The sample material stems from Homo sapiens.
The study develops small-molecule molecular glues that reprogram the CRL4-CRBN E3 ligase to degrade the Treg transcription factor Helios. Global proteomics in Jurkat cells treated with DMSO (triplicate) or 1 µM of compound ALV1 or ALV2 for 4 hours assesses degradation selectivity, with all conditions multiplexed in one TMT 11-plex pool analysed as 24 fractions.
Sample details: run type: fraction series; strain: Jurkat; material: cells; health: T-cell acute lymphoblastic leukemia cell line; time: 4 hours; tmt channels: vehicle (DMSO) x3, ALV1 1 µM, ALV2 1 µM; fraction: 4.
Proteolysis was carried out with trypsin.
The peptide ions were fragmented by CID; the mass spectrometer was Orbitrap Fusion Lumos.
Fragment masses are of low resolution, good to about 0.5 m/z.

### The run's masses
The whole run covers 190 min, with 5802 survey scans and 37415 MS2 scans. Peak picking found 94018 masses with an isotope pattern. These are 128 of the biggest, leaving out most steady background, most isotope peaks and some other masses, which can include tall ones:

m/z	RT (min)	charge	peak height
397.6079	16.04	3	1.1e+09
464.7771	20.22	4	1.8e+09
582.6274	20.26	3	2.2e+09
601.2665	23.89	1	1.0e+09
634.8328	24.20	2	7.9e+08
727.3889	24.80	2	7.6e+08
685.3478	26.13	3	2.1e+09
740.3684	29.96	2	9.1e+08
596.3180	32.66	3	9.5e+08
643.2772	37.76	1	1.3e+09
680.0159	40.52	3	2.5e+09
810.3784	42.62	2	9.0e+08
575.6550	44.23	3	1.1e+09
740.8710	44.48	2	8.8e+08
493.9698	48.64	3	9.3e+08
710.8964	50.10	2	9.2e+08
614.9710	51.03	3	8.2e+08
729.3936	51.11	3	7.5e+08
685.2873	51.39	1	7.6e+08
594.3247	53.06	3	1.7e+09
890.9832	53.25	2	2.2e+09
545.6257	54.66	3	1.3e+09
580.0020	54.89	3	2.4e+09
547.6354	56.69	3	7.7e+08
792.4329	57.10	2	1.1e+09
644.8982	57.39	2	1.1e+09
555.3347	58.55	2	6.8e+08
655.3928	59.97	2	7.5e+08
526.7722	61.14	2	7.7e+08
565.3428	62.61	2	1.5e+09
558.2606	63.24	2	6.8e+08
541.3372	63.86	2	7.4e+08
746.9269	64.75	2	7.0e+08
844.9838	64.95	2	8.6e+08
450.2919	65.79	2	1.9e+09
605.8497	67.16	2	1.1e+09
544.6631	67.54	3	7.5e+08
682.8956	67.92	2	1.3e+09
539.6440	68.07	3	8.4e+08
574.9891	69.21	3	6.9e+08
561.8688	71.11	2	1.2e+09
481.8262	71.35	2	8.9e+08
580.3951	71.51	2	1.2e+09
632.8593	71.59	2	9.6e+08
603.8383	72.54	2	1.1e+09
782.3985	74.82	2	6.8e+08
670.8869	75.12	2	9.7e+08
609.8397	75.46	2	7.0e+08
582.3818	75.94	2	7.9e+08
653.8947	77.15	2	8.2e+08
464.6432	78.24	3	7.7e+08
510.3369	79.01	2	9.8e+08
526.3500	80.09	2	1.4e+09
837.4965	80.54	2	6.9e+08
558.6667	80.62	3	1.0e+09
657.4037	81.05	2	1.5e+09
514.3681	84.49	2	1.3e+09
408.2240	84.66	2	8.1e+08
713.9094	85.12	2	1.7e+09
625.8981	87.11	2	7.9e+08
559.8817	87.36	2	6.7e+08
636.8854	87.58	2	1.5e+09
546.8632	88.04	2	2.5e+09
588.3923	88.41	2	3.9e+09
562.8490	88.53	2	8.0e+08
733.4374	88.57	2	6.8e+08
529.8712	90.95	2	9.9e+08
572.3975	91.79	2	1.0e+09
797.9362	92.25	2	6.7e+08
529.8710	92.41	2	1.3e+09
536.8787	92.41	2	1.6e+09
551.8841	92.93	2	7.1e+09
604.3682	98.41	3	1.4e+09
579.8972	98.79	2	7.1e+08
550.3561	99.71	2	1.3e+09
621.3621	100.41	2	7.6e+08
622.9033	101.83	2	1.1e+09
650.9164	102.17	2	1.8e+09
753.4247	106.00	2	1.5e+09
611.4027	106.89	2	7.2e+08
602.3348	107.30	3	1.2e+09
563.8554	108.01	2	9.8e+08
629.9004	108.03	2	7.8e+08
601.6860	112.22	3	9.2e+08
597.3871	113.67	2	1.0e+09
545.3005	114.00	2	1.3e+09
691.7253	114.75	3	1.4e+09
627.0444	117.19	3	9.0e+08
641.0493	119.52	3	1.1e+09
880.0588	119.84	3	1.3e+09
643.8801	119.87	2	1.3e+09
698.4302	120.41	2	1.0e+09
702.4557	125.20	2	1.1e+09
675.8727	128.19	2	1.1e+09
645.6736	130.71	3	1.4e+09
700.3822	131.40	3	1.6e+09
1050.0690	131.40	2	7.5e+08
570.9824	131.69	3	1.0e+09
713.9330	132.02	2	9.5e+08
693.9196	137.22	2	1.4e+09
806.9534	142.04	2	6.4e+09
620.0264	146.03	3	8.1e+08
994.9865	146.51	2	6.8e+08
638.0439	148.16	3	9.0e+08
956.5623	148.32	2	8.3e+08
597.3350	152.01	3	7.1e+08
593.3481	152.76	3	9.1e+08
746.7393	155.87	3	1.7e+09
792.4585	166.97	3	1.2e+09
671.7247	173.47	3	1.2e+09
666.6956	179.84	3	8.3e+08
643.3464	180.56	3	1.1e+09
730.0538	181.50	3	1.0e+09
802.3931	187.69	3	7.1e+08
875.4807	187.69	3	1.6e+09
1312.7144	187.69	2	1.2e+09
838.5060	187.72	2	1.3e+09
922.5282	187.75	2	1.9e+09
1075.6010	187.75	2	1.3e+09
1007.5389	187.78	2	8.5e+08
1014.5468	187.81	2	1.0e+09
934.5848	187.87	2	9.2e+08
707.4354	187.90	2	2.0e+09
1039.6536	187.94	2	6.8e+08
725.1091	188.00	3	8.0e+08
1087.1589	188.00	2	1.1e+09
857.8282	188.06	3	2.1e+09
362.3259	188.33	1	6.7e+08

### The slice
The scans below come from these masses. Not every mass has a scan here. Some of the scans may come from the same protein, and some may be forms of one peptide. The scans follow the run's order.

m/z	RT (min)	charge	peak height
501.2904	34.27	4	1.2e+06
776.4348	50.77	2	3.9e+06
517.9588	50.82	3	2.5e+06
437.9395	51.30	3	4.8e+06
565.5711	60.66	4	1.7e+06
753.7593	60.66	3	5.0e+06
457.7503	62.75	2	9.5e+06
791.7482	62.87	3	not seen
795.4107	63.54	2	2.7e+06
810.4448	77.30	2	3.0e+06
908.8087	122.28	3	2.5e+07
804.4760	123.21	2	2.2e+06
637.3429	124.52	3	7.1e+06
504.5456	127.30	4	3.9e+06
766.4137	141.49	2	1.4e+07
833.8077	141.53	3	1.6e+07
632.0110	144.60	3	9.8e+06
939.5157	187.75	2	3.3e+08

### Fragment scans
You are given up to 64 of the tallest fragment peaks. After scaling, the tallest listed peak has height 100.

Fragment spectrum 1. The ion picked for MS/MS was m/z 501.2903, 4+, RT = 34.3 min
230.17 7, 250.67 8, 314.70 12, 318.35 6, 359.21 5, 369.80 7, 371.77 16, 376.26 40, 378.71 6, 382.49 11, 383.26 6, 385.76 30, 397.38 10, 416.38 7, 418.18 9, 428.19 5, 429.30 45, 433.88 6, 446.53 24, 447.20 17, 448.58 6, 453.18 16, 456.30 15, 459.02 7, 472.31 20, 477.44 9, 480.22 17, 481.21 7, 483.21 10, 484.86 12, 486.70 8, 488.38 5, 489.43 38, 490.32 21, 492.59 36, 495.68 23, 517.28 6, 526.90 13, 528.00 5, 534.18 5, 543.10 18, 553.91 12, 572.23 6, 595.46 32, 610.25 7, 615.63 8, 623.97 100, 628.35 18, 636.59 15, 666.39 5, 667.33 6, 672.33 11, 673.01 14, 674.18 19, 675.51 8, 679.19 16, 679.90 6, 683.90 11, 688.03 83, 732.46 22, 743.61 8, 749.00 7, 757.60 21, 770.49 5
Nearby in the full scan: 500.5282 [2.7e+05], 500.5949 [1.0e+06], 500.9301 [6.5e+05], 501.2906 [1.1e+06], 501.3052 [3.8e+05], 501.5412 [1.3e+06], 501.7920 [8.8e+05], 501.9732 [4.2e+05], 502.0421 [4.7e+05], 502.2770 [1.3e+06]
Ion assignments:
y1: 376.26
b2: 429.30
a3 or y2-NH3: 472.31
y2: 489.43
y6^2+: 526.90
b8^2+: 553.91
y7^2+: 595.46
y8^2+: 623.97
b4: 628.35
y3: 636.59
b10^2+: 683.90
y9^2+: 688.03
b11^2+: 757.60
Peptide: (tmt)-AQAQQGHRPYFLK(tmt)
Estimated confidence: confident

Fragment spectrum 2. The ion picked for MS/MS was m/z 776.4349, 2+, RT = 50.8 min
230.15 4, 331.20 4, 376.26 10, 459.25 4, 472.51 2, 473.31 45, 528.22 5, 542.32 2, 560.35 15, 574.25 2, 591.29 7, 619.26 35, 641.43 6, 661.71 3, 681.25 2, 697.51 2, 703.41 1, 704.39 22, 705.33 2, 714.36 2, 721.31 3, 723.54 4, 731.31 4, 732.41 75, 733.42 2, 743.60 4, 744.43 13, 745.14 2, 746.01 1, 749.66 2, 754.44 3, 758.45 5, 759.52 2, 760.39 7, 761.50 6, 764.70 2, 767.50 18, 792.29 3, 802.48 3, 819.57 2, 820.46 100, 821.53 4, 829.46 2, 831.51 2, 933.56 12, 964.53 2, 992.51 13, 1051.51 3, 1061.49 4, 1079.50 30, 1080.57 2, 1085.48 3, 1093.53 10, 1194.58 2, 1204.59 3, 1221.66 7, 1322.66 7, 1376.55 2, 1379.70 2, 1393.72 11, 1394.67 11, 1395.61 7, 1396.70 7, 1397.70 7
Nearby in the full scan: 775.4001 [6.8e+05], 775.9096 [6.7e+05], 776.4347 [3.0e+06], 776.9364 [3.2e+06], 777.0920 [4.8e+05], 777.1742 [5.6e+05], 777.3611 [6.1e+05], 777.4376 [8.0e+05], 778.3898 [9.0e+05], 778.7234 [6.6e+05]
Ion assignments:
b1: 331.20
y1: 376.26
b2: 459.25
y2: 473.31
y3-H2O: 542.32
y3: 560.35
a3: 591.29
b3: 619.26
a4: 704.39
b4-H2O: 714.36
y4: 723.54
b4: 732.41
b4 M+1: 733.42
prec-H2O^2+: 767.50
y5-H2O: 802.48
y5: 820.46
y5 M+1: 821.53
b5: 829.46
y6: 933.56
a6: 964.53
b6: 992.51
a7: 1051.51
b7-H2O: 1061.49
b7: 1079.50
b7 M+1: 1080.57
y7: 1093.53
y8-NH3: 1204.59
y8: 1221.66
Peptide: (tmt)-TQC(cam)IPYSPK(tmt)
Estimated confidence: confident

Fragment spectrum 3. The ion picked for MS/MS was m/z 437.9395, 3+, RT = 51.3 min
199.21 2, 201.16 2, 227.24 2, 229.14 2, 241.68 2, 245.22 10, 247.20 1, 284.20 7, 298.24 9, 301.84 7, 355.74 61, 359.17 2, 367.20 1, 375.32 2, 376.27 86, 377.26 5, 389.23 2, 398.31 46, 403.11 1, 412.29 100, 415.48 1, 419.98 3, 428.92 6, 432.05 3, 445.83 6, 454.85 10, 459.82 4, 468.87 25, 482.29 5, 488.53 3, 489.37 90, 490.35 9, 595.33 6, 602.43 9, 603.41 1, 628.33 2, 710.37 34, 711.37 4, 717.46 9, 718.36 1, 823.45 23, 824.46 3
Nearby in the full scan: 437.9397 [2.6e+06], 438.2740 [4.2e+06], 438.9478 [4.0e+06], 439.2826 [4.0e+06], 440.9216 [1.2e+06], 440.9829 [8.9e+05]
Ion assignments:
y2^2+: 245.22
b3^2+: 298.24
y3^2+: 301.84
b4^2+: 355.74
b1: 367.20
y1: 376.27
y1 M+1: 377.26
b5^2+: 412.29
prec-H2O^3+: 432.05
b6-H2O^2+: 459.82
b6^2+: 468.87
b2: 482.29
y2: 489.37
y2 M+1: 490.35
b3: 595.33
y3: 602.43
y3 M+1: 603.41
b4: 710.37
b4 M+1: 711.37
y4: 717.46
y4 M+1: 718.36
b5: 823.45
b5 M+1: 824.46
Peptide: (tmt)-HDLDIIK(tmt)
Estimated confidence: confident

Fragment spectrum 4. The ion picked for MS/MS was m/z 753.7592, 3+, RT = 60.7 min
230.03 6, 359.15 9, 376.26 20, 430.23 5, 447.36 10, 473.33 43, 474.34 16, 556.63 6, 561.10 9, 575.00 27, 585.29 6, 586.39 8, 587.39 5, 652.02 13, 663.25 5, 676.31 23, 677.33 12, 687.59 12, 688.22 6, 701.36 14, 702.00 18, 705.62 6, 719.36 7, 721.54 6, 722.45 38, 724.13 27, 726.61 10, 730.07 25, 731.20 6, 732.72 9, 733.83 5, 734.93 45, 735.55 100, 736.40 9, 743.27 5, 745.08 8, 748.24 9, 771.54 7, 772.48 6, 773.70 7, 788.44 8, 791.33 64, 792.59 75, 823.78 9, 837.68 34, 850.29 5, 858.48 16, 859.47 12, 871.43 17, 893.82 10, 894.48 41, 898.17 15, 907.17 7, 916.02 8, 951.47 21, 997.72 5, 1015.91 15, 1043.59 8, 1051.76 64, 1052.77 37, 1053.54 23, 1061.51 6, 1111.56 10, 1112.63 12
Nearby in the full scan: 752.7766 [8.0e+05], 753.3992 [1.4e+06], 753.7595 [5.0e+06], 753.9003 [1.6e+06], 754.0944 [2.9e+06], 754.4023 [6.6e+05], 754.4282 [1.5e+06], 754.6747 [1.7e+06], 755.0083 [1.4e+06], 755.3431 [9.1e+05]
Ion assignments:
b1: 359.15
y1: 376.26
b2: 430.23
y2: 473.33
y2 M+1: 474.34
b6^2+: 575.00
y3: 586.39
b8^2+: 652.02
b4: 676.31
b4 M+1: 677.33
b9^2+: 701.36
y10^2+: 734.93
b10^2+: 745.08
y5: 771.54
b5: 791.33
y11^2+: 792.59
b12^2+: 837.68
y6: 858.48
b13^2+: 893.82
y14^2+: 951.47
y9: 1111.56
Peptide: (tmt)-EAMDDK(tmt)PGVSGQLPK(tmt)
Estimated confidence: confident

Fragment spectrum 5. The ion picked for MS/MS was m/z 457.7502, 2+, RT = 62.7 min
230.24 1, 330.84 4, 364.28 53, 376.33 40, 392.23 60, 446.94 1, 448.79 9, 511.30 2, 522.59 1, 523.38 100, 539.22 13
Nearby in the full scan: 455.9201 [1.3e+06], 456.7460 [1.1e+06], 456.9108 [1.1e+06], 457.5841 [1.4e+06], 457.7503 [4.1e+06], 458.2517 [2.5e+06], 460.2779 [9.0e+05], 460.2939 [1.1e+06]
Ion assignments: no assignments
Peptide: no confident match

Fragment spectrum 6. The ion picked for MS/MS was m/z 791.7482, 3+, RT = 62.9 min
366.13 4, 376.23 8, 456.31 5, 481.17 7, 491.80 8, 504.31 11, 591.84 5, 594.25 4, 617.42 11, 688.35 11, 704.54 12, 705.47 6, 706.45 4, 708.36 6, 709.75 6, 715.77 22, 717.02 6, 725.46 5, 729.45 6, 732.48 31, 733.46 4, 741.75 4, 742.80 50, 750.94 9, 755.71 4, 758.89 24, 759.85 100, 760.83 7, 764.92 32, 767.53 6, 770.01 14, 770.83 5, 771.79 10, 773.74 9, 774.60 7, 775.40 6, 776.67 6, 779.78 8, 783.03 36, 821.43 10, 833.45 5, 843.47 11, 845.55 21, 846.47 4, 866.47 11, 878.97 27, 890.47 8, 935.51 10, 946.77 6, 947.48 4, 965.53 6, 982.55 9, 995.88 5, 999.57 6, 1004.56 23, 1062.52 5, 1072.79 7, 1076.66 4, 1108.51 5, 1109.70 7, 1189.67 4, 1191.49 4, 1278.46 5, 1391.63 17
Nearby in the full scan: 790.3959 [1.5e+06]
Ion assignments:
y1: 376.23
y6^2+: 491.80
y2: 504.31
y8^2+: 591.84
y3: 617.42
b5: 688.35
y4: 732.48
y4 M+1: 733.46
b14^2+: 821.43
y13^2+: 843.47
y5: 845.55
b15^2+: 878.97
b16^2+: 935.51
y6-NH3: 965.53
y6: 982.55
b17^2+: 999.57
b9: 1062.52
b10: 1191.49
b11: 1278.46
b12: 1391.63
Peptide: (tmt)-SGQADGTSEESLHLDIQK(tmt)
Estimated confidence: confident

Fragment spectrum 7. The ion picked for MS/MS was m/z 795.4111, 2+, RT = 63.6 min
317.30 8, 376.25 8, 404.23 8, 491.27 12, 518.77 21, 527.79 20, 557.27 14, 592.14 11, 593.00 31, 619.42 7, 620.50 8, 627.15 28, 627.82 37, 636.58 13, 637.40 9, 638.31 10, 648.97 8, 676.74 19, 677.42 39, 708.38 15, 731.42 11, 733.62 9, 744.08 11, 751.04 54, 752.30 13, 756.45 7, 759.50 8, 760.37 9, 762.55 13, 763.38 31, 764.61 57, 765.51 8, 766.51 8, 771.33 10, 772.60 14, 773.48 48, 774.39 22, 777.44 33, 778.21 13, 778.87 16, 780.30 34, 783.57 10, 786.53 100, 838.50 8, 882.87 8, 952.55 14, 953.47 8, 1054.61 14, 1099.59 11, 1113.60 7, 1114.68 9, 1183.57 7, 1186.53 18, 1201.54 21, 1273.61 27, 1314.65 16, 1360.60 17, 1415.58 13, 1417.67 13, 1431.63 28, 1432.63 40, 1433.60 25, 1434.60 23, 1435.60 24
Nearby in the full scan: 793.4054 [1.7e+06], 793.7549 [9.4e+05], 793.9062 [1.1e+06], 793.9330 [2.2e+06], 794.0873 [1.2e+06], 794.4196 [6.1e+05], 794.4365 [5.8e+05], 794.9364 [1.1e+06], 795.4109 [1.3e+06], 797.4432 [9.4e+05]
Ion assignments:
b1: 317.30
b2: 404.23
b3: 491.27
y5-H2O: 619.42
b4: 638.31
y6: 751.04
b5: 752.30
prec-H2O^2+: 786.53
y7: 838.50
y8: 952.55
b8: 1054.61
y9: 1099.59
b9-H2O: 1183.57
y10: 1186.53
b9: 1201.54
y11: 1273.61
b10: 1314.65
b11: 1415.58
Peptide: (tmt)-SSSFNSNTFLTR
Estimated confidence: confident

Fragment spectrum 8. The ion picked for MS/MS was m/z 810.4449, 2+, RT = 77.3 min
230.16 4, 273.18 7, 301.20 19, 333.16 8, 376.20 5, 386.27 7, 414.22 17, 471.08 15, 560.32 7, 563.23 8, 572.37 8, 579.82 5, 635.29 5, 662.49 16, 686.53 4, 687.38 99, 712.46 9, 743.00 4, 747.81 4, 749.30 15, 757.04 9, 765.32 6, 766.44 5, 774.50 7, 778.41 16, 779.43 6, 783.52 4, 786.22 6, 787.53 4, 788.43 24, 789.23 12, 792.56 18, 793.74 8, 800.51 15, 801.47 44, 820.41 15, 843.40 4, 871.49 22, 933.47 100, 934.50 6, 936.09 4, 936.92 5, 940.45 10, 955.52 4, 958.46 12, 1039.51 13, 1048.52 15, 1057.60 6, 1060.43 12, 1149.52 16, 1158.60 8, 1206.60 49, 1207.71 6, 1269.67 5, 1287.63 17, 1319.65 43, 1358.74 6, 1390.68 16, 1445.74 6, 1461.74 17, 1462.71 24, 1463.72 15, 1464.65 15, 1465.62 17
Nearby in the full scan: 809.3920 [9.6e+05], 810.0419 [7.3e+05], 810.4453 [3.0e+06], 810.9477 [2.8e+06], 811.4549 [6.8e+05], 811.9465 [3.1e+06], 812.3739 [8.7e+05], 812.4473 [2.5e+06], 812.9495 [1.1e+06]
Ion assignments:
a1: 273.18
b1: 301.20
y3: 333.16
a2: 386.27
b2: 414.22
y5: 563.23
b4: 572.37
y6: 662.49
b5: 687.38
y7: 749.30
b6: 800.51
prec-H2O^2+: 801.47
y8: 820.41
a7: 843.40
b7: 871.49
y9: 933.47
y9 M+1: 934.50
b8-H2O: 940.45
b8: 958.46
b9-H2O: 1039.51
y10: 1048.52
b9: 1057.60
y11: 1149.52
b10: 1158.60
y12: 1206.60
y12 M+1: 1207.71
b11-H2O: 1269.67
b11: 1287.63
y13: 1319.65
b12: 1358.74
b13: 1445.74
Peptide: (tmt)-ALGTDIASVTEASR
Estimated confidence: confident

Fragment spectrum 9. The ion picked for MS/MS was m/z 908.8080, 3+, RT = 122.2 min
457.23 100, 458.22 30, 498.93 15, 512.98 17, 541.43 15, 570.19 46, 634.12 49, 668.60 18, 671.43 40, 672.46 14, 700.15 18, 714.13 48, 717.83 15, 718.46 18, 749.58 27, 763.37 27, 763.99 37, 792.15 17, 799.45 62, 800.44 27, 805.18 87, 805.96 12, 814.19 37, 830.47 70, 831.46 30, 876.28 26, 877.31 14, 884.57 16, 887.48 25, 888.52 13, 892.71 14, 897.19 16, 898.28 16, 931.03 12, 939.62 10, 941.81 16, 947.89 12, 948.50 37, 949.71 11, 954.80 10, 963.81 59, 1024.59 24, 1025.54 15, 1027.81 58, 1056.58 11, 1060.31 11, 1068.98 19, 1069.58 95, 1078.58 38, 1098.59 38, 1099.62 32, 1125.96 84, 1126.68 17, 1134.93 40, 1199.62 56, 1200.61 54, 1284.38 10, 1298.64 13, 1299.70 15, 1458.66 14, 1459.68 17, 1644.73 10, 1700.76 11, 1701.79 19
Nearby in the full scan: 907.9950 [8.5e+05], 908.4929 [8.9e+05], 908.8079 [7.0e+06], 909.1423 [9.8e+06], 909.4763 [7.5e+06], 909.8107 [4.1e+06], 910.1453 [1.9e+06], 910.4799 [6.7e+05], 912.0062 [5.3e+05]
Ion assignments:
y4: 457.23
y4 M+1: 458.22
b8^2+: 512.98
b9^2+: 541.43
y5: 570.19
b11^2+: 634.12
y6: 671.43
y6 M+1: 672.46
b12^2+: 714.13
b13^2+: 763.37
y7: 799.45
y7 M+1: 800.44
b14^2+: 814.19
b6: 830.47
b6 M+1: 831.46
b7: 887.48
b7 M+1: 888.52
y17^2+: 947.89
b16^2+: 963.81
b8: 1024.59
b8 M+1: 1025.54
b17^2+: 1027.81
b18-H2O^2+: 1068.98
y9: 1098.59
y9 M+1: 1099.62
b19^2+: 1134.93
y10: 1199.62
y11: 1298.64
y12: 1458.66
y15: 1700.76
Peptide: (tmt)-AVTTLDGHGGQC(cam)VTWLQTLPQGR
Estimated confidence: confident

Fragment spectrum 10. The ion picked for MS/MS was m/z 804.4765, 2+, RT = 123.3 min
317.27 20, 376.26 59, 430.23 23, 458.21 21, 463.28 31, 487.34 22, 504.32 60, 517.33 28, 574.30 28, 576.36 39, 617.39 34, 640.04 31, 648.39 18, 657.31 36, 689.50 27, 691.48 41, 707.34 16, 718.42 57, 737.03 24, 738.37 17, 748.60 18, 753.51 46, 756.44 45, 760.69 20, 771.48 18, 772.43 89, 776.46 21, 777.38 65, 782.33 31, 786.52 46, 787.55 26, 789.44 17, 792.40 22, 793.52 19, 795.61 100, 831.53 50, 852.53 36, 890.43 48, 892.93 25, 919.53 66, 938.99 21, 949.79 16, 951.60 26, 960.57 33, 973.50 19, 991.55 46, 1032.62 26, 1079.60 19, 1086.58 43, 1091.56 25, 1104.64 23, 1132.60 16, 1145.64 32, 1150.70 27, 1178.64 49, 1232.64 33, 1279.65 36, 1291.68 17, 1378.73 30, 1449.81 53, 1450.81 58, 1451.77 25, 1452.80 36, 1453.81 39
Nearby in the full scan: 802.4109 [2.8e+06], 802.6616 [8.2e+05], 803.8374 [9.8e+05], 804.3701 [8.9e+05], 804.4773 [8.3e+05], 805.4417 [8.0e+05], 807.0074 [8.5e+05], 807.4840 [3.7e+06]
Ion assignments:
b1: 317.27
y1: 376.26
b2: 430.23
y2-NH3: 487.34
y2: 504.32
b3: 517.33
y3: 617.39
b4: 648.39
y4: 718.42
b5: 777.38
prec-H2O^2+: 795.61
y5: 831.53
b6: 890.43
y6: 960.57
b7-H2O: 973.50
b7: 991.55
b8-H2O: 1086.58
y7: 1091.56
b8: 1104.64
y8: 1178.64
b9: 1232.64
y9: 1291.68
Peptide: (tmt)-SLSMELTIQK(tmt)
Estimated confidence: confident

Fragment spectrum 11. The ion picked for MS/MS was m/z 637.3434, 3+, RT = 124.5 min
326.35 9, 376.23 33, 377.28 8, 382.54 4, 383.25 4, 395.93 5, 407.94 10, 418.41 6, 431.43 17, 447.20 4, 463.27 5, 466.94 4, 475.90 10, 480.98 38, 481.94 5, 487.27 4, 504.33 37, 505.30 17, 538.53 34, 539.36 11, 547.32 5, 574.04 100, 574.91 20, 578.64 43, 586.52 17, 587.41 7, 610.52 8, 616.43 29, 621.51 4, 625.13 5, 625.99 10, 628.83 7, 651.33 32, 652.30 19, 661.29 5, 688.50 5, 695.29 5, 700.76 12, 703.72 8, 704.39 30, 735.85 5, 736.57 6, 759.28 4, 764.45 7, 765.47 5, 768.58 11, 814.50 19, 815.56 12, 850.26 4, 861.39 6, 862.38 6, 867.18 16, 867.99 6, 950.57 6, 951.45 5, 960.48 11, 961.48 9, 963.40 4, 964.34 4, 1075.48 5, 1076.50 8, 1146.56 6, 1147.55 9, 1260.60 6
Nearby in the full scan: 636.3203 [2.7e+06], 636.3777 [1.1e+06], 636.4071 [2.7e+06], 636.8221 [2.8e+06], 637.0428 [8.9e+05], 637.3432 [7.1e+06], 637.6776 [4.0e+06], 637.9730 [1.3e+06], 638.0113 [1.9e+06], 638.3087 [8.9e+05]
Ion assignments:
y3^2+: 326.35
y1: 376.23
y5^2+: 418.41
b6^2+: 431.43
y6^2+: 475.90
b7^2+: 480.98
y2-NH3: 487.27
y2: 504.33
b8^2+: 538.53
b3: 547.32
b9^2+: 574.04
y3: 651.33
b11^2+: 703.72
y4: 764.45
b6: 861.39
y6: 950.57
b7: 960.48
b8: 1075.48
b9: 1146.56
Peptide: (tmt)-M(ox)AVQDAVDALM(ox)QK(tmt)
Estimated confidence: confident

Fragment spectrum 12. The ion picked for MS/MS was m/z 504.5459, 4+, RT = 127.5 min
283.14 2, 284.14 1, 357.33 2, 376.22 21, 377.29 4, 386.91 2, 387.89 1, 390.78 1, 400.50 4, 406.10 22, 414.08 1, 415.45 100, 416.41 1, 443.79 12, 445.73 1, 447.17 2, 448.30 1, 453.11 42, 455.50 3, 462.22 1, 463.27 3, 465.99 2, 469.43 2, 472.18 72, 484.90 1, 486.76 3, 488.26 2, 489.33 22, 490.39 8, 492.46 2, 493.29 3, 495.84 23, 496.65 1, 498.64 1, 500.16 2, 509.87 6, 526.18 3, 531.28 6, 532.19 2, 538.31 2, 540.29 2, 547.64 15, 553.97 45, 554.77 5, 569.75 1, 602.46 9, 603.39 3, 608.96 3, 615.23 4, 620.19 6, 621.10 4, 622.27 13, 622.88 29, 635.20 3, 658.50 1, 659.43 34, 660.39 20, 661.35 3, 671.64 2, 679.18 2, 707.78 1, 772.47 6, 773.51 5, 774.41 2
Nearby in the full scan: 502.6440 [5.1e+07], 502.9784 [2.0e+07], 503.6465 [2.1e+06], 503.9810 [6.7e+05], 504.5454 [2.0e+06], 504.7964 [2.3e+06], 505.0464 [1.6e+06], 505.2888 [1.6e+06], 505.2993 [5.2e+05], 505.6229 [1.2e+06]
Ion assignments: no assignments
Peptide: none found

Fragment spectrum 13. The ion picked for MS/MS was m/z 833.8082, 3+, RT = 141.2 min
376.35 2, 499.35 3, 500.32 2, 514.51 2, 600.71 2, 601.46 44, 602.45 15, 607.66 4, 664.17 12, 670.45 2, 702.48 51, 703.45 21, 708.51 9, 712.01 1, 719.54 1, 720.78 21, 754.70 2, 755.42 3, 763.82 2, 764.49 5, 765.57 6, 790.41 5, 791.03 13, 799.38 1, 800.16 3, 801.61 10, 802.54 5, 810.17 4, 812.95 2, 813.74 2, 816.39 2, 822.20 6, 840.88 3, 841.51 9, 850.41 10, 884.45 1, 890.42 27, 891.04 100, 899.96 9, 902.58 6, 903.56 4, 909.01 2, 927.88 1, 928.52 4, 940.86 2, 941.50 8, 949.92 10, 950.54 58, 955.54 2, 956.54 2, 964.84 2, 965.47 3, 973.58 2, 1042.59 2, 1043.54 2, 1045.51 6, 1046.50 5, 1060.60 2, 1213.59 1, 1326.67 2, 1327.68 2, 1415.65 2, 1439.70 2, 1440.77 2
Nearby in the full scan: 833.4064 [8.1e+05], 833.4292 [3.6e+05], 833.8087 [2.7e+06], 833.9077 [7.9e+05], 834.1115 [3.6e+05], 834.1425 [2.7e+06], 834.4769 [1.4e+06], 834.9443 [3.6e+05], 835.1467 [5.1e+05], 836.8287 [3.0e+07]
Ion assignments:
y1: 376.35
y3: 601.46
y3 M+1: 602.45
b11^2+: 664.17
y4: 702.48
y4 M+1: 703.45
b12^2+: 720.78
b14-H2O^2+: 790.41
y5: 801.61
y5 M+1: 802.54
y14^2+: 822.20
b15^2+: 850.41
b16-H2O^2+: 890.42
b16^2+: 899.96
y6: 902.58
y6 M+1: 903.56
b17-H2O^2+ or b17-NH3^2+: 941.50
b17^2+: 949.92
y8-H2O: 1042.59
b8: 1045.51
b8 M+1: 1046.50
Peptide: (tmt)-LNSPTDSTPALLSATVTPQK(tmt)
Estimated confidence: confident

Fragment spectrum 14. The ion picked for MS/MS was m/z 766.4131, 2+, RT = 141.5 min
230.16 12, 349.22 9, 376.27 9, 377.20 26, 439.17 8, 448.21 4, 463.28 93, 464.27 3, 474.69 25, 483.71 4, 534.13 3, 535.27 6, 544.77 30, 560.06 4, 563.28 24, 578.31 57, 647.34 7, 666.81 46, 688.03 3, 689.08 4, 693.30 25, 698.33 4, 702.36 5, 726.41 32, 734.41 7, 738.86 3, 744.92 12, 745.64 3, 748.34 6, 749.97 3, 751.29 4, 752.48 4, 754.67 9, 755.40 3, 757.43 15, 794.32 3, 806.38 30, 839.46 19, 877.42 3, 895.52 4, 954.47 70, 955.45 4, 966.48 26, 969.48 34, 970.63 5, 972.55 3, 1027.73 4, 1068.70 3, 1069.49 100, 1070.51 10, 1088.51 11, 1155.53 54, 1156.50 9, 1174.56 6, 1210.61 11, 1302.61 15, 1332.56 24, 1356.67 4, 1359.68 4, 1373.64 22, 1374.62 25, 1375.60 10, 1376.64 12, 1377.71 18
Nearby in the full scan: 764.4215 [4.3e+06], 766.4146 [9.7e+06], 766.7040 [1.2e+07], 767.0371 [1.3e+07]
Ion assignments:
a1: 349.22
y1: 376.27
b1: 377.20
y2: 463.28
y2 M+1: 464.27
a2: 535.27
b2: 563.28
y3: 578.31
y4: 693.30
a3: 698.33
b3: 726.41
prec-H2O^2+: 757.43
y5: 806.38
b4: 839.46
b5: 954.47
b5 M+1: 955.45
y6: 969.48
y6 M+1: 970.63
b6: 1069.49
b6 M+1: 1070.51
y7: 1155.53
Peptide: (tmt)-FWYLDDSK(tmt)
Estimated confidence: confident

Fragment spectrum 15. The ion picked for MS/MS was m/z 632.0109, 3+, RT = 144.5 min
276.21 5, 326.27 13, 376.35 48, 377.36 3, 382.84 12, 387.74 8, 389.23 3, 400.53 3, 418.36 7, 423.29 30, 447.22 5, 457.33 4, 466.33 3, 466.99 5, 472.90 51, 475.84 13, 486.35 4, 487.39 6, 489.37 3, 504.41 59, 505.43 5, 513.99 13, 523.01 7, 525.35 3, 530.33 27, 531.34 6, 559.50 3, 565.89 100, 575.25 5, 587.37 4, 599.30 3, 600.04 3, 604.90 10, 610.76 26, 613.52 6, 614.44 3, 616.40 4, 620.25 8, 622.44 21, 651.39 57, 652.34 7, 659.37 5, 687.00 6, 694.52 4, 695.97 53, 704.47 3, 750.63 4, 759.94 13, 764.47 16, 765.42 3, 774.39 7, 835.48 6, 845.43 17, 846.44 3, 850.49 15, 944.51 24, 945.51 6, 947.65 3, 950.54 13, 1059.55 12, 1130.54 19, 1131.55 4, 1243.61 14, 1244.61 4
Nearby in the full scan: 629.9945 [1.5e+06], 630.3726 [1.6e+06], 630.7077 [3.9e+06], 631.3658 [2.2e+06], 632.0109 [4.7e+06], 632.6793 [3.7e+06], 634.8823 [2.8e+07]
Against scan 11, the neutral mass is about 16.00 Da lighter. The peaks in common include that scan's y1, y2, y3, y3^2+, y4, y5^2+, y6 and y6^2+. Shifted by that mass, divided by the ion's charge: scan 11's b6 to 845.43, b6^2+ to 423.29, b7 to 944.51, b7^2+ to 472.90, b8 to 1059.55.
Ion assignments:
y3^2+: 326.27
y1: 376.35
y1 M+1: 377.36
y4^2+: 382.84
y5^2+: 418.36
b6^2+: 423.29
b7^2+: 472.90
y6^2+: 475.84
y2-H2O: 486.35
y2-NH3: 487.39
y2: 504.41
y2 M+1: 505.43
y7^2+: 525.35
b8^2+: 530.33
b9^2+: 565.89
b10^2+: 622.44
y3: 651.39
y3 M+1: 652.34
b4: 659.37
b11-H2O^2+: 687.00
b11^2+: 695.97
b12^2+: 759.94
y4: 764.47
y4 M+1: 765.42
b5: 774.39
y5: 835.48
b6: 845.43
b6 M+1: 846.44
b7: 944.51
b7 M+1: 945.51
y6: 950.54
b8: 1059.55
b9: 1130.54
b9 M+1: 1131.55
b10: 1243.61
b10 M+1: 1244.61
Peptide: (tmt)-MAVQDAVDALM(ox)QK(tmt)
Estimated confidence: confident

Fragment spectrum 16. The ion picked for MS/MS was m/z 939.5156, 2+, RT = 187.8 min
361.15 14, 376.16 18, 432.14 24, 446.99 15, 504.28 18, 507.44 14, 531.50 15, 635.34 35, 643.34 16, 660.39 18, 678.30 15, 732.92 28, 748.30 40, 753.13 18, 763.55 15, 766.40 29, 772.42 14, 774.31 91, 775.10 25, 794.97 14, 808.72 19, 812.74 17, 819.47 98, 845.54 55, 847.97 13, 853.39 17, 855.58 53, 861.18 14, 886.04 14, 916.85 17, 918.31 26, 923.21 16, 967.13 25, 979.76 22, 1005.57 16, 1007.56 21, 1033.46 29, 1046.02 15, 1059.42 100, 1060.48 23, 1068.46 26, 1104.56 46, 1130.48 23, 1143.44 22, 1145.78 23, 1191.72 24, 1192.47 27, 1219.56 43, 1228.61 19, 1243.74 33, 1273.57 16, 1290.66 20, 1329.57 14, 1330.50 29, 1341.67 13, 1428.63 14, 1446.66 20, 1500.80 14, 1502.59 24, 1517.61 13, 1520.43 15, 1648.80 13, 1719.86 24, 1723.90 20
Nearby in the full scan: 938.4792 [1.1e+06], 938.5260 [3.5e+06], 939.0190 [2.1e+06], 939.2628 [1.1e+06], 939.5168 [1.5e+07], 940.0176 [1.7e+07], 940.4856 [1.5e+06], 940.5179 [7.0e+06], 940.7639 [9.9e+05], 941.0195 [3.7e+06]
Against scan 15, the neutral mass is about 15.99 Da lighter. Recurring here: that scan's b5, b6, b8, b9, b10, y1 and y2. Shifted by that mass: scan 15's y3 to 635.34, y4 to 748.30, y5 to 819.47.
Ion assignments:
b1: 361.15
y1: 376.16
b2: 432.14
y2: 504.28
y3: 635.34
y4: 748.30
b5: 774.31
y5: 819.47
b6: 845.54
y7: 1033.46
b8: 1059.42
b8 M+1: 1060.48
y8: 1104.56
b9: 1130.48
y9: 1219.56
b10: 1243.74
y10-H2O: 1329.57
y11: 1446.66
b12: 1502.59
y12: 1517.61
Peptide: (tmt)-MAVQDAVDALMQK(tmt)
Estimated confidence: confident

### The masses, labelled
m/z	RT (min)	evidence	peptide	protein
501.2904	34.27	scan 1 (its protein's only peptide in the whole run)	(tmt)-AQAQQGHRPYFLK(tmt)	RRP36 (rests on one peptide)
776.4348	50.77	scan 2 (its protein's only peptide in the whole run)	(tmt)-TQC(cam)IPYSPK(tmt)	TAF1D (rests on one peptide)
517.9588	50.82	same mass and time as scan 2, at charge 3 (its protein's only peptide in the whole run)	(tmt)-TQC(cam)IPYSPK(tmt)	TAF1D (rests on one peptide)
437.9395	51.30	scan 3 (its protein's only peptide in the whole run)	(tmt)-HDLDIIK(tmt)	RANBP6 (rests on one peptide)
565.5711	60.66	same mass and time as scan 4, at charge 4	(tmt)-EAMDDK(tmt)PGVSGQLPK(tmt)	ZBTB21
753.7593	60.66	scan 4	(tmt)-EAMDDK(tmt)PGVSGQLPK(tmt)	ZBTB21
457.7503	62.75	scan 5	unknown	-
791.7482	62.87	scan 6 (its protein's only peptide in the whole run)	(tmt)-SGQADGTSEESLHLDIQK(tmt)	SWI5 (rests on one peptide)
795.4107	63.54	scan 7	(tmt)-SSSFNSNTFLTR	RANGAP1
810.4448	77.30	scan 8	(tmt)-ALGTDIASVTEASR	MAPKBP1
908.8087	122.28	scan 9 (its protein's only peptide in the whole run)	(tmt)-AVTTLDGHGGQC(cam)VTWLQTLPQGR	GNB1L (rests on one peptide)
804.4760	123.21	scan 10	(tmt)-SLSMELTIQK(tmt)	ZW10
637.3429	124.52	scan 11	(tmt)-M(ox)AVQDAVDALM(ox)QK(tmt)	RANGAP1
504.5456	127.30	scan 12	unknown	-
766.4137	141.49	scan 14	(tmt)-FWYLDDSK(tmt)	MAPKBP1
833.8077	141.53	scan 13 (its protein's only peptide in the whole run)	(tmt)-LNSPTDSTPALLSATVTPQK(tmt)	RGCC (rests on one peptide)
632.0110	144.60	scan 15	(tmt)-MAVQDAVDALM(ox)QK(tmt)	RANGAP1
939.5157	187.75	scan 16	(tmt)-MAVQDAVDALMQK(tmt)	RANGAP1

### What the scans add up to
- Scans 7, 11, 15 and 16: 2 peptides of Ran GTPase-activating protein 1 (RANGAP1, P46060). These scans cover residues 488-500 and 504-515 of its 587 residues.
- Scans 8 and 14: 2 peptides of Mitogen-activated protein kinase-binding protein 1 (MAPKBP1, O60336). These scans cover residues 202-209 and 321-334 of its 1514 residues.